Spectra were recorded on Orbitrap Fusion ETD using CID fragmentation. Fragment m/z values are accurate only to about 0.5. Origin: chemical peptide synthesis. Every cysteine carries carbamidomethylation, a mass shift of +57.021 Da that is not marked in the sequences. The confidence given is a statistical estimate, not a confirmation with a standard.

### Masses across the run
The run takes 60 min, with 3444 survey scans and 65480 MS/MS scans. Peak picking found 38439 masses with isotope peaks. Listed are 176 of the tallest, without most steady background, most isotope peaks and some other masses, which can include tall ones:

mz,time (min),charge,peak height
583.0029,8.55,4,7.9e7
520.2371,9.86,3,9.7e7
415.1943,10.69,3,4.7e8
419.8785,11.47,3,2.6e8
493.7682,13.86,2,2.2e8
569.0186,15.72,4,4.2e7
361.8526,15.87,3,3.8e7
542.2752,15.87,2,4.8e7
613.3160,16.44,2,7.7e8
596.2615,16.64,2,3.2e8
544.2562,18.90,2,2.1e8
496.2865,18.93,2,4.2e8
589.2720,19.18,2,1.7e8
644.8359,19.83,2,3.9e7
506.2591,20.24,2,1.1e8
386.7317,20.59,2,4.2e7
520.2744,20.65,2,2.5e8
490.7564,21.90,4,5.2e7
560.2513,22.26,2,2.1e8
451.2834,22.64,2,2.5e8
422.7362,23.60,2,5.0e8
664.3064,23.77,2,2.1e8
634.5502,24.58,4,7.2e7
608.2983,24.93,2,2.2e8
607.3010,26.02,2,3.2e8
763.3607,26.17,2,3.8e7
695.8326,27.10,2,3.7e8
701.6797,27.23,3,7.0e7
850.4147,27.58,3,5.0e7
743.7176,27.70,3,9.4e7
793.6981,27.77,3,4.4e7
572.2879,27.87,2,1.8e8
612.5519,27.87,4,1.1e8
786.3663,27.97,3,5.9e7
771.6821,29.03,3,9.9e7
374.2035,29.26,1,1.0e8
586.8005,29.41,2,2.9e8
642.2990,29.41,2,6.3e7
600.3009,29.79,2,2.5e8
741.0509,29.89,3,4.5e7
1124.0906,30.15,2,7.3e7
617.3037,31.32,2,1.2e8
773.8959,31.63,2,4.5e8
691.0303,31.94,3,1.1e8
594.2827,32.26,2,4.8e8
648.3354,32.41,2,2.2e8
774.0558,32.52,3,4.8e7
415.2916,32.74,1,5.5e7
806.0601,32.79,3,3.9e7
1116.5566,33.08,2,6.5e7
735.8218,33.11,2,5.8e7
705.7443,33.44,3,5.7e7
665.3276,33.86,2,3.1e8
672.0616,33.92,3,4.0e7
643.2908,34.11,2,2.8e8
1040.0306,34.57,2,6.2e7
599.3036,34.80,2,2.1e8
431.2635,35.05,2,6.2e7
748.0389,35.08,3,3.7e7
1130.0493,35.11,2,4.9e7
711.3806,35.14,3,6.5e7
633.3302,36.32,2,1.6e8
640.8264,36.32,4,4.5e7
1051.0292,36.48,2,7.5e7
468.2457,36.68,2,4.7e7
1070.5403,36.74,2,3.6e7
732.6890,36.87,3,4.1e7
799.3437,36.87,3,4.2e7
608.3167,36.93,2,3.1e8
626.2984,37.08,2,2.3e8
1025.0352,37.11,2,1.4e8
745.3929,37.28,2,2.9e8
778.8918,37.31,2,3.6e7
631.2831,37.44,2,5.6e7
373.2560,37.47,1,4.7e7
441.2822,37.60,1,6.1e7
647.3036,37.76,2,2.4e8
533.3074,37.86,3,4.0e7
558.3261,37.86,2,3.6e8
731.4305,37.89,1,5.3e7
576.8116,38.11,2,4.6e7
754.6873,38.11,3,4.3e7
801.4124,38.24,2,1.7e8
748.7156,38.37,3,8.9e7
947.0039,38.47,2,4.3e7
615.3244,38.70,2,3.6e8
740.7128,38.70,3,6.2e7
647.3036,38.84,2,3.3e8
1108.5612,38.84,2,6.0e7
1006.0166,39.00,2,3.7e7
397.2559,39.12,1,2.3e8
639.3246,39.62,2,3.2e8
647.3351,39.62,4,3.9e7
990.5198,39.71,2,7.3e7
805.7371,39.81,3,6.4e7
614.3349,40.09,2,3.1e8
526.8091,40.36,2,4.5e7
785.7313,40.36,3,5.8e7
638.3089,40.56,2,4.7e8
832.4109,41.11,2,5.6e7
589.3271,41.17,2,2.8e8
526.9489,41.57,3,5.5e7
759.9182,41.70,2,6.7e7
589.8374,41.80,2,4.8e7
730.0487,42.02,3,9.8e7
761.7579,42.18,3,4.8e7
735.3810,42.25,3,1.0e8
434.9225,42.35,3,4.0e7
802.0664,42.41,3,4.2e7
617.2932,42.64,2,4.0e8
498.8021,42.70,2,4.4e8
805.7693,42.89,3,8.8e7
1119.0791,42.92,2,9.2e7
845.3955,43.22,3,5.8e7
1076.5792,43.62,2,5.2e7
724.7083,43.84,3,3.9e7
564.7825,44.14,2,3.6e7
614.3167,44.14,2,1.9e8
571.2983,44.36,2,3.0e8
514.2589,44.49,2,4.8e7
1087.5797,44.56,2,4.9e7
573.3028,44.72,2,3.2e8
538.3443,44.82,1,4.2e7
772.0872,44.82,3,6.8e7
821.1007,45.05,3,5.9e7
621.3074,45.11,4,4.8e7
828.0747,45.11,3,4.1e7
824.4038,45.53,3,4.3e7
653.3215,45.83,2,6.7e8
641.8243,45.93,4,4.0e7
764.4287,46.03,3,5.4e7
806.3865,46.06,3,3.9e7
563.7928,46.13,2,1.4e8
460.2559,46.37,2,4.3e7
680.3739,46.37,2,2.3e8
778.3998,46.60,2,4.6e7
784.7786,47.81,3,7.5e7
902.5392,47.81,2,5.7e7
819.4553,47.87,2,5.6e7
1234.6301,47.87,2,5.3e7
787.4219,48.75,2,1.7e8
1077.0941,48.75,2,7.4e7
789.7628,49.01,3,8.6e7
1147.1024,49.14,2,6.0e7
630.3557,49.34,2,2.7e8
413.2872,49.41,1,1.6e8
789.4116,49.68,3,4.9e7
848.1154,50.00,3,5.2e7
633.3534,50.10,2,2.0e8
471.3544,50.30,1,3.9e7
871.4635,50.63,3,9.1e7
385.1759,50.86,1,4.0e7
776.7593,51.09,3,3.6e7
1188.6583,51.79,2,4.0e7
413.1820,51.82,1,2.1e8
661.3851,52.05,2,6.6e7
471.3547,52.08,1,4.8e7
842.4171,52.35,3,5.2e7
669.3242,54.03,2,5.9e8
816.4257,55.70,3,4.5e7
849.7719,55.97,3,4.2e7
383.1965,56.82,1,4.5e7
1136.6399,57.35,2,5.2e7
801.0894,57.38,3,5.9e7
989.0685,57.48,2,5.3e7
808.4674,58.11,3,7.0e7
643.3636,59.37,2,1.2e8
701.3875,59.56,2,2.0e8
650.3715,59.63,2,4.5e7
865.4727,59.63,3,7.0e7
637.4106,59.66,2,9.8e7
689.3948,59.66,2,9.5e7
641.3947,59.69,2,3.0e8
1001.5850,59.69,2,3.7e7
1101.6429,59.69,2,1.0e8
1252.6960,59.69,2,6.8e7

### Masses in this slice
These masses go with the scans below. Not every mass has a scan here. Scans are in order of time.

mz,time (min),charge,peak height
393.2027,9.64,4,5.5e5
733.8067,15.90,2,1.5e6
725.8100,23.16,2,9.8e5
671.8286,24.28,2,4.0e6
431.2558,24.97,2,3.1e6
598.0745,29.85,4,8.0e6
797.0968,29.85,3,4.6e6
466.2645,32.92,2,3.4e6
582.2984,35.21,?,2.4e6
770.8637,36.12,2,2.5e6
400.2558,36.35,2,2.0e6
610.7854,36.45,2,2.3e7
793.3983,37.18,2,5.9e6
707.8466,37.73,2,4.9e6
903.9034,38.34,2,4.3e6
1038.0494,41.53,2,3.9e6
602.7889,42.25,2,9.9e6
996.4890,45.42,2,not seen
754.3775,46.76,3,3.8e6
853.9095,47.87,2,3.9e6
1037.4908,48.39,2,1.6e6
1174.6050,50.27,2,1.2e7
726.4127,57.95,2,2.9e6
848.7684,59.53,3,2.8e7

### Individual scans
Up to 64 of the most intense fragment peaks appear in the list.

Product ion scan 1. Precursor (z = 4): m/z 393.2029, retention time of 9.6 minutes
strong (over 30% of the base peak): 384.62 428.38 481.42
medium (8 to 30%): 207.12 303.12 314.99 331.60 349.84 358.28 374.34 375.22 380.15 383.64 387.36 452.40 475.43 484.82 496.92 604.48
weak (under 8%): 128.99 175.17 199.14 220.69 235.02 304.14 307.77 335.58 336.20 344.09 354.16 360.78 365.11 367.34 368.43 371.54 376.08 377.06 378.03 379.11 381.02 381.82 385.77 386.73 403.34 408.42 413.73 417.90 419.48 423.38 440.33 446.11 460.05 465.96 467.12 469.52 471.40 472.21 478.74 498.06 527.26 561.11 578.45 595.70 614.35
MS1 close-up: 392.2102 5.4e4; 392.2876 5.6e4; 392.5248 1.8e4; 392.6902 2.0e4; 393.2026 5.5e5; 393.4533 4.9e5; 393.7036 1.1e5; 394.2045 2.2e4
Proposed sequence: KSFSQHAGLSSHQR (99%)
Matched peaks: 175.17 (y1 +R) | 303.12 (y2 +Q) | 440.33 (y3 +H) | 527.26 (y4 +S) | 614.35 (y5 +S) | 428.38 (y8 2+ +AGL) | 496.92 (y9 2+ +H) | 331.60 (y9 3+) | 374.34 (y10 3+ +Q) | 604.48 (y11 2+ +S) | 452.40 (y12 3+ +F) | 481.42 (y13 3+ +S) | 358.28 (b6 2+) | 384.62 (b7-H2O 2+)

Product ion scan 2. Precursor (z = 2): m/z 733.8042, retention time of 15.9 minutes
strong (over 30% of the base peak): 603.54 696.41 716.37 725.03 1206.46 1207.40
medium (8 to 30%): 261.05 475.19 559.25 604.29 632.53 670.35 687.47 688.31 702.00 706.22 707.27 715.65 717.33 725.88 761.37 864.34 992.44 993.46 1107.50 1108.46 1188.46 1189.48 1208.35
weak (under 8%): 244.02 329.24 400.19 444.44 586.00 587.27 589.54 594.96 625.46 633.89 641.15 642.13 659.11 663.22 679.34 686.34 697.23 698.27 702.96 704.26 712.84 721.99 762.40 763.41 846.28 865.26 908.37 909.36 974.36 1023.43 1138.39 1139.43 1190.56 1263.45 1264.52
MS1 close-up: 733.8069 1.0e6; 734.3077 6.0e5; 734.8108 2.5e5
Proposed sequence: TVQDDM(+15.99)GTQDVGQG (99%)
Matched peaks: 261.05 (y3 +GQG) | 475.19 (y5 +DV) | 704.26 (y7 +TQ) | 761.37 (y8 +G) | 908.37 (y9 +M(+15.99)) | 1023.43 (y10 +D) | 1138.39 (y11 +D) | 329.24 (b3 +TVQ) | 559.25 (b5 +DD) | 706.22 (b6 +M(+15.99)) | 864.34 (b8 +GT) | 992.44 (b9 +Q) | 1107.50 (b10 +D) | 1206.46 (b11 +V) | 1263.45 (b12 +G) | 244.02 (y3-NH3) | 686.34 (y7-H2O) | 846.28 (b8-H2O) | 974.36 (b9-H2O) | 1188.46 (b11-H2O) | 1189.48 (b11-NH3) | 725.03 (precursor-H2O 2+) | 762.40 (y8 13C) | 865.26 (b8 13C) | 909.36 (y9 13C) | 1139.43 (y11 13C) | 1190.56 (b11-NH3 13C) | 1207.40 (b11 13C) | 1264.52 (b12 13C)

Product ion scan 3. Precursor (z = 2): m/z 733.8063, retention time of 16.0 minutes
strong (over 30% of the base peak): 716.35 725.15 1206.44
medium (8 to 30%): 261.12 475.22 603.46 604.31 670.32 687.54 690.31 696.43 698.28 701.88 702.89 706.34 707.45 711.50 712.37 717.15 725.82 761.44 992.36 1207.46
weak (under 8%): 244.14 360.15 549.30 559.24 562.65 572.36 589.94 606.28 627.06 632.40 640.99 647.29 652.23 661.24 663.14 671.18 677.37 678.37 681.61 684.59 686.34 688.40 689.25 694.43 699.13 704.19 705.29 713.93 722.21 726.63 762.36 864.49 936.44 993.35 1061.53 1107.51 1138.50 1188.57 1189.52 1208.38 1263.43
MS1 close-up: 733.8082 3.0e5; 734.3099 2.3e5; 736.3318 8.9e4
The same precursor as scan 2 and at about the same time. Recurring here: scan 2's b9, b10, b11, b12, y3, y5, y8 and y11.
Proposed sequence: TVQDDM(+15.99)GTQDVGQG (99%)
Matched peaks: 261.12 (y3 +GQG) | 360.15 (y4 +V) | 475.22 (y5 +D) | 603.46 (y6 +Q) | 761.44 (y8 +GT) | 1138.50 (y11 +DDM(+15.99)) | 559.24 (b5) | 706.34 (b6 +M(+15.99)) | 864.49 (b8 +GT) | 992.36 (b9 +Q) | 1107.51 (b10 +D) | 1206.44 (b11 +V) | 1263.43 (b12 +G) | 244.14 (y3-NH3) | 686.34 (y7-H2O) | 689.25 (b6-NH3) | 1188.57 (b11-H2O) | 1189.52 (b11-NH3) | 678.37 (a6) | 725.15 (precursor-H2O 2+) | 762.36 (y8 13C) | 993.35 (b9 13C) | 1207.46 (b11 13C)

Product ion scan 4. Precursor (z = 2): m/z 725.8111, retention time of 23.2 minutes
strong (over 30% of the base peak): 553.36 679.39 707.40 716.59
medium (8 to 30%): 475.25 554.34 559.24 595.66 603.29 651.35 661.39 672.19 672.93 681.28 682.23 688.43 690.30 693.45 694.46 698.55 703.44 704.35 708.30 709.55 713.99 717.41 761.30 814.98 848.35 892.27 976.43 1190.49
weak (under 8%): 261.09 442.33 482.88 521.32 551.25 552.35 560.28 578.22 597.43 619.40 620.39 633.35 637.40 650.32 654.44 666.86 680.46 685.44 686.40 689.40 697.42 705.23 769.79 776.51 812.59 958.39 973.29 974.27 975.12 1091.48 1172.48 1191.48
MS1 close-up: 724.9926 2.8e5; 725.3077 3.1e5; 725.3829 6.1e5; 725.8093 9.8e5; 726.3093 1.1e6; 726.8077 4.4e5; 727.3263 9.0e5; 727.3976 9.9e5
Against scan 2, the neutral mass is about 15.99 Da lighter. Recurring here: that scan's b5, y3, y5, y7 and y8. Shifted by that mass: scan 2's b6 to 690.30, b8 to 848.35, b9 to 976.43, b10 to 1091.48, b11 to 1190.49.
Proposed sequence: TVQDDMGTQDVGQG (99%)
Matched peaks: 261.09 (y3 +GQG) | 475.25 (y5 +DV) | 603.29 (y6 +Q) | 704.35 (y7 +T) | 761.30 (y8 +G) | 892.27 (y9 +M) | 559.24 (b5) | 690.30 (b6 +M) | 848.35 (b8 +GT) | 976.43 (b9 +Q) | 1091.48 (b10 +D) | 1190.49 (b11 +V) | 686.40 (y7-H2O) | 672.19 (b6-H2O) | 958.39 (b9-H2O) | 1172.48 (b11-H2O) | 716.59 (precursor-H2O 2+) | 705.23 (y7 13C) | 1191.48 (b11 13C)

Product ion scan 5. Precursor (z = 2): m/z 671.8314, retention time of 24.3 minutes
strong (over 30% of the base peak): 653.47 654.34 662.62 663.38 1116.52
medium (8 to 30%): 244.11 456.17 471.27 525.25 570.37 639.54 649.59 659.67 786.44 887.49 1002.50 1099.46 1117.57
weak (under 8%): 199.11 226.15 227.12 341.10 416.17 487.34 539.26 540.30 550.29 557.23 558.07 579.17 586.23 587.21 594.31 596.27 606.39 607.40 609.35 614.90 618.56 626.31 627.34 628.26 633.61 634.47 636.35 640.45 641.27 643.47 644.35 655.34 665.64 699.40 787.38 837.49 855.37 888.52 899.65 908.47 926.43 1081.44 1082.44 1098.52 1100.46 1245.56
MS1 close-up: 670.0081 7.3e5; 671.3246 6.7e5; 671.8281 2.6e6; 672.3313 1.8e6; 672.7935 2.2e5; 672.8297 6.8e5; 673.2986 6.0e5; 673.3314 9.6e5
Proposed sequence: PENDTSEVNLPK (99%)
Matched peaks: 244.11 (y2 +PK) | 471.27 (y4 +NL) | 570.37 (y5 +V) | 699.40 (y6 +E) | 786.44 (y7 +S) | 887.49 (y8 +T) | 1002.50 (y9 +D) | 1116.52 (y10 +N) | 1245.56 (y11 +E) | 341.10 (b3 +PEN) | 456.17 (b4 +D) | 557.23 (b5 +T) | 644.35 (b6 +S) | 1099.46 (b10) | 226.15 (y2-H2O) | 1098.52 (y10-H2O) | 539.26 (b5-H2O) | 626.31 (b6-H2O) | 855.37 (b8-NH3) | 1081.44 (b10-H2O) | 1082.44 (b10-NH3) | 199.11 (a2) | 662.62 (precursor-H2O 2+) | 787.38 (y7 13C) | 888.52 (y8 13C) | 1100.46 (b10 13C) | 1117.57 (y10 13C)

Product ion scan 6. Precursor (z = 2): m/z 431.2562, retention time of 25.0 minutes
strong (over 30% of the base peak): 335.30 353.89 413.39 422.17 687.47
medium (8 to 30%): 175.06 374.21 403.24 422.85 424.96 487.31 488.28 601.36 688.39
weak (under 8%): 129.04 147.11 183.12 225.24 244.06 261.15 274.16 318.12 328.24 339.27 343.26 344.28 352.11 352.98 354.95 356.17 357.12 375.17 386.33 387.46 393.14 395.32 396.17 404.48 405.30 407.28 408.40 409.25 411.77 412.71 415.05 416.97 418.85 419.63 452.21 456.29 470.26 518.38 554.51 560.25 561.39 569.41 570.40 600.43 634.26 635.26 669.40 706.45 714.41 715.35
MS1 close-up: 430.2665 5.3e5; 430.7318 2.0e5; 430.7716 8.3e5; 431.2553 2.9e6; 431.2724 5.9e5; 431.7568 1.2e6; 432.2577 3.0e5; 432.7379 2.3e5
Proposed sequence: SSSLLINK (99%)
Matched peaks: 261.15 (y2 +NK) | 374.21 (y3 +I) | 487.31 (y4 +L) | 600.43 (y5 +L) | 687.47 (y6 +S) | 175.06 (b2 +SS) | 488.28 (b5 +SLL) | 601.36 (b6 +I) | 669.40 (y6-H2O) | 335.30 (y6-H2O 2+) | 422.17 (precursor-H2O 2+) | 688.39 (y6 13C)

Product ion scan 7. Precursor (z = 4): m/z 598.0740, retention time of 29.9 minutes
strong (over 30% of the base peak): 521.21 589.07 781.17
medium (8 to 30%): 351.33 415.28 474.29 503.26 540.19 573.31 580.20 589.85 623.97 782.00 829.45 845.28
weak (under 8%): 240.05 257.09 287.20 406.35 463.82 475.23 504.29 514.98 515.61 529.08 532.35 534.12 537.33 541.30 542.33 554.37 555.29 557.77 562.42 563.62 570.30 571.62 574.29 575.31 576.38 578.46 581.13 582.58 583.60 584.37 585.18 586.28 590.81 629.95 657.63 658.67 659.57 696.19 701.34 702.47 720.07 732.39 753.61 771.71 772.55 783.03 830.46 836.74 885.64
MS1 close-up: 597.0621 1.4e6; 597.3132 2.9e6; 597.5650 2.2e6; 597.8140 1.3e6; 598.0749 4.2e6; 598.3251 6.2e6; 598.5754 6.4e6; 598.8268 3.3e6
Proposed sequence: HPAPAVQQPFINKASNSVLQSR (90%)
Matched peaks: 503.26 (y4) | 781.17 (y14 2+) | 521.21 (y14 3+) | 845.28 (y15 2+ +Q) | 474.29 (b5) | 573.31 (b6 +V) | 701.34 (b7 +Q) | 351.33 (b7 2+) | 829.45 (b8 +Q) | 415.28 (b8 2+) | 475.23 (b5 13C) | 504.29 (y4 13C) | 574.29 (b6 13C) | 702.47 (b7 13C) | 830.46 (b8 13C)

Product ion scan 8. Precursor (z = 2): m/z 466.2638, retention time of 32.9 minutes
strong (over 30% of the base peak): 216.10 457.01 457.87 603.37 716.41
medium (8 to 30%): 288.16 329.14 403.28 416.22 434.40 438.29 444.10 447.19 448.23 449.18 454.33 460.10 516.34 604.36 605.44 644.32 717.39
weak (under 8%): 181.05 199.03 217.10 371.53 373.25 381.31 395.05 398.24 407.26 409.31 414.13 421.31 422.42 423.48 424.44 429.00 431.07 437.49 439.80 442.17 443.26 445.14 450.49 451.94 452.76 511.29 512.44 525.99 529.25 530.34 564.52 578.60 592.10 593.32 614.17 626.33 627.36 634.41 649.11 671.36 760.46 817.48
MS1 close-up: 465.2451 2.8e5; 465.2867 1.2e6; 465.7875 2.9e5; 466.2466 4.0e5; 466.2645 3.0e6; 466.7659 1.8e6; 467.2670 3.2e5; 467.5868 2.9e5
Proposed sequence: SQLSLDIR (98%)
Matched peaks: 288.16 (y2 +IR) | 403.28 (y3 +D) | 516.34 (y4 +L) | 603.37 (y5 +S) | 716.41 (y6 +L) | 216.10 (b2 +SQ) | 329.14 (b3 +L) | 416.22 (b4 +S) | 529.25 (b5 +L) | 644.32 (b6 +D) | 199.03 (b2-NH3) | 398.24 (b4-H2O) | 511.29 (b5-H2O) | 626.33 (b6-H2O) | 457.01 (precursor-H2O 2+) | 604.36 (y5 13C) | 717.39 (y6 13C)

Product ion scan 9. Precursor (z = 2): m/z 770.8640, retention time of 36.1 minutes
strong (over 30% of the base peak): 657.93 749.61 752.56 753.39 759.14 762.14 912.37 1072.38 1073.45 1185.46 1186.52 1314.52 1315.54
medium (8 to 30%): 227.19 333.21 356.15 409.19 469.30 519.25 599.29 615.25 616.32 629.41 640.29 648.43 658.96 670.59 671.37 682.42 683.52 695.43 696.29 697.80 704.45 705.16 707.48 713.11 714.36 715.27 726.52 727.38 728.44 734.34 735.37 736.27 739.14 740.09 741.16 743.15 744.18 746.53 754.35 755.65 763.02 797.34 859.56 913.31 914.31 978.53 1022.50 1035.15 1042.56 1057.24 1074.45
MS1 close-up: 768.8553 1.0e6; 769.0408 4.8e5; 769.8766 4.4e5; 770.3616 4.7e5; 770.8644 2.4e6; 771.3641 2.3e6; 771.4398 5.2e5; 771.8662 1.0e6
Proposed sequence: ILELCDDYSVADK (99%)
Matched peaks: 333.21 (y3 +ADK) | 519.25 (y5 +SV) | 682.42 (y6 +Y) | 797.34 (y7 +D) | 912.37 (y8 +D) | 1072.38 (y9 +C) | 1185.46 (y10 +L) | 1314.52 (y11 +E) | 657.93 (y11 2+) | 714.36 (y12 2+ +L) | 227.19 (b2 +IL) | 356.15 (b3 +E) | 469.30 (b4 +L) | 629.41 (b5 +C) | 1022.50 (b8 +DDY) | 762.14 (precursor-H2O 2+) | 683.52 (y6 13C) | 913.31 (y8 13C) | 1073.45 (y9 13C) | 1186.52 (y10 13C) | 1315.54 (y11 13C)

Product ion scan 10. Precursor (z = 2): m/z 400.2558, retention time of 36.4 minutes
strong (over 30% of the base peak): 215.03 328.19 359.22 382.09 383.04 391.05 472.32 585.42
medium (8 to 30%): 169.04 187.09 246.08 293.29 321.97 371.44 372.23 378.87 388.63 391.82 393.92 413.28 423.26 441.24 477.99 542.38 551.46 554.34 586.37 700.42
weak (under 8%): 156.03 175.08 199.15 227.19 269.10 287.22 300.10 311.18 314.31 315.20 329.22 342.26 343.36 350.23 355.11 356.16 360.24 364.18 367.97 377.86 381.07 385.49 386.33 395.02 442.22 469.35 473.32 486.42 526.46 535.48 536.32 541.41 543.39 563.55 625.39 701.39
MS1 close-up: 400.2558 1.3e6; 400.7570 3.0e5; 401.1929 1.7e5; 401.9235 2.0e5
Proposed sequence: VDLLLAR (99%)
Matched peaks: 175.08 (y1 +R) | 246.08 (y2 +A) | 359.22 (y3 +L) | 472.32 (y4 +L) | 585.42 (y5 +L) | 293.29 (y5 2+) | 700.42 (y6 +D) | 215.03 (b2 +VD) | 328.19 (b3 +L) | 441.24 (b4 +L) | 554.34 (b5 +L) | 625.39 (b6 +A) | 423.26 (b4-H2O) | 187.09 (a2) | 300.10 (a3) | 413.28 (a4) | 391.05 (precursor-H2O 2+) | 360.24 (y3 13C) | 442.22 (b4 13C) | 473.32 (y4 13C) | 586.37 (y5 13C) | 701.39 (y6 13C)

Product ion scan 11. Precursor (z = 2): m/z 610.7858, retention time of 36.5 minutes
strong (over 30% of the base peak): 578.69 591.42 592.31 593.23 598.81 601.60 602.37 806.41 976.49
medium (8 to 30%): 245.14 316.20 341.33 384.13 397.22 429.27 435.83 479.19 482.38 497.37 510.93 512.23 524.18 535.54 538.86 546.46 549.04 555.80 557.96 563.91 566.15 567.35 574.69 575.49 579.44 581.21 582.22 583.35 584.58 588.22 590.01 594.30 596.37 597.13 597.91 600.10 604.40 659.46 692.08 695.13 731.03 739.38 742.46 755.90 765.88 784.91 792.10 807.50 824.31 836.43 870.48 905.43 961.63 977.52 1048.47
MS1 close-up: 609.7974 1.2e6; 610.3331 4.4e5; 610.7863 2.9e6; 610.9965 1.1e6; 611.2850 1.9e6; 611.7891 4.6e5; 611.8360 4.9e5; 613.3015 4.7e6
Proposed sequence: PM(+15.99)AVFFDYSK (99%)
Matched peaks: 512.23 (y4) | 659.46 (y5 +F) | 806.41 (y6 +F) | 905.43 (y7 +V) | 976.49 (y8 +A) | 245.14 (b2 +PM(+15.99)) | 316.20 (b3 +A) | 824.31 (b7) | 397.22 (y3 or b4-H2O) | 601.60 (precursor-H2O 2+) | 807.50 (y6 13C) | 977.52 (y8 13C)

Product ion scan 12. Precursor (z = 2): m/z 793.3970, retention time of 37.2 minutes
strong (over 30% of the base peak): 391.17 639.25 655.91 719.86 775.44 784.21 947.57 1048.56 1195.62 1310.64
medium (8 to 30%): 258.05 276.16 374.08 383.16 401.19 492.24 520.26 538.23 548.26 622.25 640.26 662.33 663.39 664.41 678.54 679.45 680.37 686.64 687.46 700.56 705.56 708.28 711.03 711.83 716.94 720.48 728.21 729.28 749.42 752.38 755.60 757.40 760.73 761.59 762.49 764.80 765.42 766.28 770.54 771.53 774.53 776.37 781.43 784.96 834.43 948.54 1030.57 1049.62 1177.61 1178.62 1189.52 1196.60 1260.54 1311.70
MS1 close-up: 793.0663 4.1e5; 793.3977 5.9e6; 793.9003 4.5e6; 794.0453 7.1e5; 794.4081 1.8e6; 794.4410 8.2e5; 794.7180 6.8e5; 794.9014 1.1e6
Proposed sequence: IVIAGNHELTFDQE (99%)
Matched peaks: 276.16 (y2 +QE) | 391.17 (y3 +D) | 538.23 (y4 +F) | 639.25 (y5 +T) | 752.38 (y6 +L) | 1189.52 (y10) | 1260.54 (y11 +A) | 834.43 (b8) | 947.57 (b9 +L) | 1048.56 (b10 +T) | 1195.62 (b11 +F) | 1310.64 (b12 +D) | 655.91 (b12 2+) | 719.86 (b13 2+ +Q) | 258.05 (y2-H2O) | 374.08 (y3-NH3) | 622.25 (y5-NH3) | 1030.57 (b10-H2O) | 1177.61 (b11-H2O) | 687.46 (y12 2+ or b7-H2O) | 784.21 (precursor-H2O 2+) | 640.26 (y5 13C) | 948.54 (b9 13C) | 1049.62 (b10 13C) | 1196.60 (b11 13C) | 1311.70 (b12 13C)

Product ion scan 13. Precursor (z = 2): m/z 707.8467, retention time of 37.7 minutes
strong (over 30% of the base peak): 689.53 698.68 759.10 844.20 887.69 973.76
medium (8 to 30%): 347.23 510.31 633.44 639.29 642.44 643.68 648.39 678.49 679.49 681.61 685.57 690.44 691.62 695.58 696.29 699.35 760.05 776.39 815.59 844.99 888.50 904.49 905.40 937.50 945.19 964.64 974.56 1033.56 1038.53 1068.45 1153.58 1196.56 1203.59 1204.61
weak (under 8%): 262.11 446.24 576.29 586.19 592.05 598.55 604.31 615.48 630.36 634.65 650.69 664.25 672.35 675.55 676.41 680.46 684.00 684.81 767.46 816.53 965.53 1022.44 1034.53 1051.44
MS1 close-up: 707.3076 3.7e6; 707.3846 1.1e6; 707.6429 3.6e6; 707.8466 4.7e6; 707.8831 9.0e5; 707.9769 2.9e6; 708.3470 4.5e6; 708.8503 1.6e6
Proposed sequence: NFDTGLQEYKSL (99%)
Matched peaks: 347.23 (y3 +KSL) | 510.31 (y4 +Y) | 639.29 (y5 +E) | 767.46 (y6 +Q) | 937.50 (y8 +GL) | 1038.53 (y9 +T) | 1153.58 (y10 +D) | 262.11 (b2 +NF) | 648.39 (b6) | 776.39 (b7 +Q) | 905.40 (b8 +E) | 1068.45 (b9 +Y) | 1196.56 (b10 +K) | 630.36 (b6-H2O) | 1051.44 (b9-NH3) | 698.68 (precursor-H2O 2+)

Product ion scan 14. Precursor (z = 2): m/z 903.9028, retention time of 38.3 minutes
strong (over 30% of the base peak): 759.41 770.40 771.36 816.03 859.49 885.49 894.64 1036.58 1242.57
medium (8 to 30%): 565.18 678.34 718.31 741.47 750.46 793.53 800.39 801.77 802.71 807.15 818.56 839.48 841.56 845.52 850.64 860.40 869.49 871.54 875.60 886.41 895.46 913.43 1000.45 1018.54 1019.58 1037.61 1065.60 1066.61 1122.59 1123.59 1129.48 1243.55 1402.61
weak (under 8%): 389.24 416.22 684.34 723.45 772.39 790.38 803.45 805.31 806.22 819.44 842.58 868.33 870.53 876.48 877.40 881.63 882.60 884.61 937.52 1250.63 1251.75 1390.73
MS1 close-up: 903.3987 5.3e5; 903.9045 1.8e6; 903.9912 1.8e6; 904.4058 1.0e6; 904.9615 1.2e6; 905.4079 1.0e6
Proposed sequence: ADFSHNQISEICDLSA (99%)
Matched peaks: 565.18 (y5) | 678.34 (y6 +I) | 868.33 (y15 2+) | 800.39 (b7) | 913.43 (b8 +I) | 1000.45 (b9 +S) | 1129.48 (b10 +E) | 1242.57 (b11 +I) | 1402.61 (b12 +C) | 759.41 (b13 2+ +D) | 816.03 (b14 2+ +L) | 790.38 (y7-NH3) | 859.49 (b15 2+ or y15-H2O 2+) | 894.64 (precursor-H2O 2+) | 1243.55 (b11 13C)

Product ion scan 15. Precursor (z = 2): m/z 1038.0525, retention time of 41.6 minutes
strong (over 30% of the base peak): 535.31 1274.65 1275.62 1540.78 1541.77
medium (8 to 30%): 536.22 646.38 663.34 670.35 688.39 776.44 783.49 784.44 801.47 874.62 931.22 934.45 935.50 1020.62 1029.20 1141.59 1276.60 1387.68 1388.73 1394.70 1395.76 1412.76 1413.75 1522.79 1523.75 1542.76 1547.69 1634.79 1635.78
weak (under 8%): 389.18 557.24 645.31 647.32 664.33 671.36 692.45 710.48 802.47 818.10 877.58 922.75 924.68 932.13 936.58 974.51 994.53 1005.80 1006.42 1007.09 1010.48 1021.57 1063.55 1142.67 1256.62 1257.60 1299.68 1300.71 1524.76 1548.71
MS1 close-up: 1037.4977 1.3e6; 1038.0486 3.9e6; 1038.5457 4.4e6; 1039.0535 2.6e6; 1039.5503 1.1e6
Proposed sequence: TIIISCLPNEGTLQPYQK (90%)
Matched peaks: 535.31 (y4) | 663.34 (y5 +Q) | 776.44 (y6 +L) | 877.58 (y7 +T) | 934.45 (y8 +G) | 1063.55 (y9 +E) | 1274.65 (y11 +PN) | 1387.68 (y12 +L) | 1547.69 (y13 +C) | 1634.79 (y14 +S) | 818.10 (y14 2+) | 874.62 (y15 2+ +I) | 931.22 (y16 2+ +I) | 688.39 (b6) | 801.47 (b7 +L) | 1141.59 (b10 +PNE) | 1299.68 (b12 +GT) | 1412.76 (b13 +L) | 1540.78 (b14 +Q) | 645.31 (y5-H2O) | 646.38 (y5-NH3) | 1256.62 (y11-H2O) | 1257.60 (y11-NH3) | 670.35 (b6-H2O) | 783.49 (b7-H2O) | 994.53 (b9-H2O) | 1394.70 (b13-H2O) | 1395.76 (b13-NH3) | 1522.79 (b14-H2O) | 1523.75 (b14-NH3) | 1029.20 (precursor-H2O 2+) | 536.22 (y4 13C) | 647.32 (y5-NH3 13C) | 664.33 (y5 13C) | 784.44 (b7-H2O 13C) | 802.47 (b7 13C) | 935.50 (y8 13C) | 1142.67 (b10 13C) | 1275.62 (y11 13C) | 1300.71 (b12 13C) | 1388.73 (y12 13C) | 1413.75 (b13 13C) | 1524.76 (b14-NH3 13C) | 1541.77 (b14 13C) | 1548.71 (y13 13C) | 1635.78 (y14 13C)

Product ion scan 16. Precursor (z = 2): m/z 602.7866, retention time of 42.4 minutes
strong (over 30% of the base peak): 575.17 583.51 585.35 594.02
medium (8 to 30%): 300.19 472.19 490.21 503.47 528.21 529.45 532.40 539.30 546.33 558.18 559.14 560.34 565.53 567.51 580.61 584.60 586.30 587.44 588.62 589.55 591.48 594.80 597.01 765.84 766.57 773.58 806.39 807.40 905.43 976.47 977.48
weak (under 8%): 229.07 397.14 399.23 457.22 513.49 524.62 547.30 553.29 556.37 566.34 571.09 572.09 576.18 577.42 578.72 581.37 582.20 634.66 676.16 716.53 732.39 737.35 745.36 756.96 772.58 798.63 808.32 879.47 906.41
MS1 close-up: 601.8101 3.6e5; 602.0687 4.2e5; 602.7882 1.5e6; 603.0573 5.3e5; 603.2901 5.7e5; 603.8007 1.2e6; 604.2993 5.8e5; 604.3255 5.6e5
Against scan 11, this peptide measures about 16.00 Da lighter. The peaks in common include that scan's y6, y7 and y8. Moved by the same mass: scan 11's b2 to 229.07, b3 to 300.19.
Proposed sequence: PMAVFFDYSK (80%)
Matched peaks: 397.14 (y3 +YSK) | 806.39 (y6 +FFD) | 905.43 (y7 +V) | 976.47 (y8 +A) | 229.07 (b2 +PM) | 300.19 (b3 +A) | 399.23 (b4 +V) | 546.33 (b5 +F) | 528.21 (b5-H2O) | 594.02 (precursor-H2O 2+) | 547.30 (b5 13C) | 807.40 (y6 13C) | 906.41 (y7 13C) | 977.48 (y8 13C)

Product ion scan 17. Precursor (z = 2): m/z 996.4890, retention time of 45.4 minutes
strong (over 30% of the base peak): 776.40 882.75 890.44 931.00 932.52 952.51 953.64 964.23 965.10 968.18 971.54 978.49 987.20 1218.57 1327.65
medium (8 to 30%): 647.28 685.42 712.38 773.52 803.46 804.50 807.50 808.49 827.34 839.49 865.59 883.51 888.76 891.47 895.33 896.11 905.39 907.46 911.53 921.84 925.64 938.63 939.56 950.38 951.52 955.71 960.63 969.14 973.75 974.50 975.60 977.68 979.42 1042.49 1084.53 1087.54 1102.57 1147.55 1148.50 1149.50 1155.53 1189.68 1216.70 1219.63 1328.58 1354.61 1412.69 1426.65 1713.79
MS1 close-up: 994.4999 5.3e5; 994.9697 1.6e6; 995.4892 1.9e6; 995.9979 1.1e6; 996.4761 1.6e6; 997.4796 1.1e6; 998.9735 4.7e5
Proposed sequence: not identified

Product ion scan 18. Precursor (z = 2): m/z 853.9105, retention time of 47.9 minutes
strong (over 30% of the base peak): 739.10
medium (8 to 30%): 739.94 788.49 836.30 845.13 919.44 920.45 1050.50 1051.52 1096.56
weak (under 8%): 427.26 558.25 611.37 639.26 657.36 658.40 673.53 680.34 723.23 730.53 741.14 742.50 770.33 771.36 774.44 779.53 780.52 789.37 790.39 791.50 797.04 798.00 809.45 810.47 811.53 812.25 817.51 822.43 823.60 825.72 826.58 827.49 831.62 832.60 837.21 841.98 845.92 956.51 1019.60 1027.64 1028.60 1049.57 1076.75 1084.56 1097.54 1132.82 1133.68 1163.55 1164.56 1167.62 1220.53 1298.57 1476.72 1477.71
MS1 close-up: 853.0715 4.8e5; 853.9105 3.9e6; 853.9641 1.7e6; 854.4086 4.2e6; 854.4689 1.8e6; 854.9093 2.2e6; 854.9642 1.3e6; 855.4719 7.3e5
Proposed sequence: TEPSEIMPHIYNYL (90%)
Matched peaks: 822.43 (y6) | 919.44 (y7 +P) | 1050.50 (y8 +M) | 1163.55 (y9 +I) | 1476.72 (y12 +PSE) | 739.10 (y12 2+) | 657.36 (b6) | 1298.57 (b11) | 639.26 (b6-H2O) | 770.33 (b7-H2O) | 788.49 (b7 or b13 2+) | 845.13 (precursor-H2O 2+) | 658.40 (b6 13C) | 920.45 (y7 13C) | 1051.52 (y8 13C) | 1164.56 (y9 13C)

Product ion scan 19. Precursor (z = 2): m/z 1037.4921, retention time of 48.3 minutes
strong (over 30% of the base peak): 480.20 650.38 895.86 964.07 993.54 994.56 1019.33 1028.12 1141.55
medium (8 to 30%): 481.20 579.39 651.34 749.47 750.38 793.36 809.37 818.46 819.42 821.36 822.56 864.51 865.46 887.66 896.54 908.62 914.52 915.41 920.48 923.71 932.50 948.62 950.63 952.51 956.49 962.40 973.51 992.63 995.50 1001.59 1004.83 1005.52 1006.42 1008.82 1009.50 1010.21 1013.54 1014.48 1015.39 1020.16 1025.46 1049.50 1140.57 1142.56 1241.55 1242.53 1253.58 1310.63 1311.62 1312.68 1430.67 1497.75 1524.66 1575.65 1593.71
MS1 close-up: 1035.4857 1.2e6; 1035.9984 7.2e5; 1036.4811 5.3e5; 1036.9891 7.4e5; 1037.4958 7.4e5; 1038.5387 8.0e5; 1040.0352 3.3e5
Proposed sequence: DLAHLAAEVEGKCLQSGFE (90%)
Matched peaks: 1025.46 (y9) | 1253.58 (y11 +VE) | 1524.66 (y14 +AAE) | 923.71 (y17 2+ +AHL) | 821.36 (b8) | 920.48 (b9 +V) | 1049.50 (b10 +E) | 964.07 (b18 2+) | 793.36 (a8) | 1028.12 (precursor-H2O 2+)

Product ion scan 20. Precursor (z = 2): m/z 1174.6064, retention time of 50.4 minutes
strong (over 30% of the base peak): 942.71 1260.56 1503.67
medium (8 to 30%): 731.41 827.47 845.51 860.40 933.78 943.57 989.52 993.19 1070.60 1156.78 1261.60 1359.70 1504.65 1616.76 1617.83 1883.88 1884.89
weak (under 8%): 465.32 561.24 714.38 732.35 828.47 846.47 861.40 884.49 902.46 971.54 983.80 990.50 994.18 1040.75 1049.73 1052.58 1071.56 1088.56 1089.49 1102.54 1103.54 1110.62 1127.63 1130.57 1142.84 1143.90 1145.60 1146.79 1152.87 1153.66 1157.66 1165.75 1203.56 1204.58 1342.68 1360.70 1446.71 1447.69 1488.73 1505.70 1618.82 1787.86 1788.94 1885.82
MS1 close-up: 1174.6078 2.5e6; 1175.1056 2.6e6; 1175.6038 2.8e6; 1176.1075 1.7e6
Proposed sequence: SYLTPGLIGSVGTLEEGIQEER (99%)
Matched peaks: 561.24 (y4) | 731.41 (y6 +GI) | 860.40 (y7 +E) | 1102.54 (y9 +LE) | 1203.56 (y10 +T) | 1260.56 (y11 +G) | 1446.71 (y13 +SV) | 1503.67 (y14 +G) | 1616.76 (y15 +I) | 1883.88 (y18 +PGL) | 942.71 (y18 2+) | 993.19 (y19 2+ +T) | 1049.73 (y20 2+ +L) | 465.32 (b4) | 732.35 (b7 +PGL) | 845.51 (b8 +I) | 902.46 (b9 +G) | 1088.56 (b11 +SV) | 1145.60 (b12 +G) | 1488.73 (b15 +TLE) | 1787.86 (b18 +EGI) | 827.47 (b8-H2O) | 884.49 (b9-H2O) | 971.54 (b10-H2O) | 1070.60 (b11-H2O) | 1127.63 (b12-H2O) | 989.52 (b10 or y8) | 1359.70 (y12 or b14) | 1165.75 (precursor-H2O 2+) | 846.47 (b8 13C) | 861.40 (y7 13C) | 1071.56 (b11-H2O 13C) | 1089.49 (b11 13C) | 1103.54 (y9 13C) | 1204.58 (y10 13C) | 1261.60 (y11 13C) | 1447.69 (y13 13C) | 1504.65 (y14 13C) | 1788.94 (b18 13C) | 1884.89 (y18 13C)

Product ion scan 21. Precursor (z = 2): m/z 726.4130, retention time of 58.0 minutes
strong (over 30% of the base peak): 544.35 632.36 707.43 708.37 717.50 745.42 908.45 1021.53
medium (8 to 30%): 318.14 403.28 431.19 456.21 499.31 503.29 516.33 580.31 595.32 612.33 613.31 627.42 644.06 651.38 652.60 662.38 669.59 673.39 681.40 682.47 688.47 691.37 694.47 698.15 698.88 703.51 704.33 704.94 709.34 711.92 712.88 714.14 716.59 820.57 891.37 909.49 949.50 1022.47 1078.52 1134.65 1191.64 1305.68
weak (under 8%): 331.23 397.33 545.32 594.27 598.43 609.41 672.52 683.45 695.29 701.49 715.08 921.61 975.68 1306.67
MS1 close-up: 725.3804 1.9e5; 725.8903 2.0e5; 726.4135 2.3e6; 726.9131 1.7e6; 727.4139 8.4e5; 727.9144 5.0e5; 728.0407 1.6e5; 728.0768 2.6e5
Proposed sequence: FGLLLYLEELNK (99%)
Matched peaks: 503.29 (y4) | 632.36 (y5 +E) | 745.42 (y6 +L) | 908.45 (y7 +Y) | 1021.53 (y8 +L) | 1134.65 (y9 +L) | 318.14 (b3 +FGL) | 431.19 (b4 +L) | 544.35 (b5 +L) | 707.43 (b6 +Y) | 820.57 (b7 +L) | 949.50 (b8 +E) | 1078.52 (b9 +E) | 1191.64 (b10 +L) | 1305.68 (b11 +N) | 403.28 (a4) | 516.33 (a5) | 921.61 (a8) | 717.50 (precursor-H2O 2+) | 545.32 (b5 13C) | 909.49 (y7 13C) | 1022.47 (y8 13C) | 1306.67 (b11 13C)

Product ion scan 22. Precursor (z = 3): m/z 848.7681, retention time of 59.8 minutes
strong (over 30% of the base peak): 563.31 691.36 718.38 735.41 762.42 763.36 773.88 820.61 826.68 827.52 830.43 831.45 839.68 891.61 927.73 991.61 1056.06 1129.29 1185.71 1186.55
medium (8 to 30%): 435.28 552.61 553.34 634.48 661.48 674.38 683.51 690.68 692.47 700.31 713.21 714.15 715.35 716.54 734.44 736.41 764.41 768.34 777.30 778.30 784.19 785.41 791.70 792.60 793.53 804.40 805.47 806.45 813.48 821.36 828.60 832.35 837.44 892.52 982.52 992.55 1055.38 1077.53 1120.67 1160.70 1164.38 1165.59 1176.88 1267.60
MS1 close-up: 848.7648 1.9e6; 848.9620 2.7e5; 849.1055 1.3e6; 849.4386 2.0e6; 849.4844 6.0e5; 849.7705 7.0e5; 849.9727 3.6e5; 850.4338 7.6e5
Proposed sequence: HWEGPISLALYLSDAEAQQFLR (99%)
Matched peaks: 435.28 (y3 +FLR) | 563.31 (y4 +Q) | 691.36 (y5 +Q) | 762.42 (y6 +A) | 891.61 (y7 +E) | 1077.53 (y9 +DA) | 777.30 (y13 2+) | 1267.60 (b11) | 634.48 (b11 2+) | 734.44 (b13 2+ +LS) | 827.52 (b15 2+ +DA) | 927.73 (b17 2+ +EA) | 991.61 (b18 2+ +Q) | 1129.29 (b20 2+ +QF) | 1185.71 (b21 2+ +L) | 674.38 (y5-NH3) | 982.52 (b18-H2O 2+) | 692.47 (y5 13C) | 892.52 (y7 13C)

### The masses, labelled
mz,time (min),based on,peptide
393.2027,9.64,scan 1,KSFSQHAGLSSHQR
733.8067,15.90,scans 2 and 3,TVQDDM(+15.99)GTQDVGQG
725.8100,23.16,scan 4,TVQDDMGTQDVGQG
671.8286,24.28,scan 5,PENDTSEVNLPK
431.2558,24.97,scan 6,SSSLLINK
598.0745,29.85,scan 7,HPAPAVQQPFINKASNSVLQSR
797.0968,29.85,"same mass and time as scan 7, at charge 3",HPAPAVQQPFINKASNSVLQSR
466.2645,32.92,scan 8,SQLSLDIR
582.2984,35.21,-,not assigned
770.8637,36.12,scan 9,ILELCDDYSVADK
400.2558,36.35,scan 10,VDLLLAR
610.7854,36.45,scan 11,PM(+15.99)AVFFDYSK
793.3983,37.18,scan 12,IVIAGNHELTFDQE
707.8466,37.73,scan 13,NFDTGLQEYKSL
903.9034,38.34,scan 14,ADFSHNQISEICDLSA
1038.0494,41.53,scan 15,TIIISCLPNEGTLQPYQK
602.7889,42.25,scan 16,PMAVFFDYSK (uncertain)
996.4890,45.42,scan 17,not assigned
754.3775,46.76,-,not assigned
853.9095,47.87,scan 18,TEPSEIMPHIYNYL
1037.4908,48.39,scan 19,DLAHLAAEVEGKCLQSGFE
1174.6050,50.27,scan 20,SYLTPGLIGSVGTLEEGIQEER
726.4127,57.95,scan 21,FGLLLYLEELNK
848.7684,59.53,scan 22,HWEGPISLALYLSDAEAQQFLR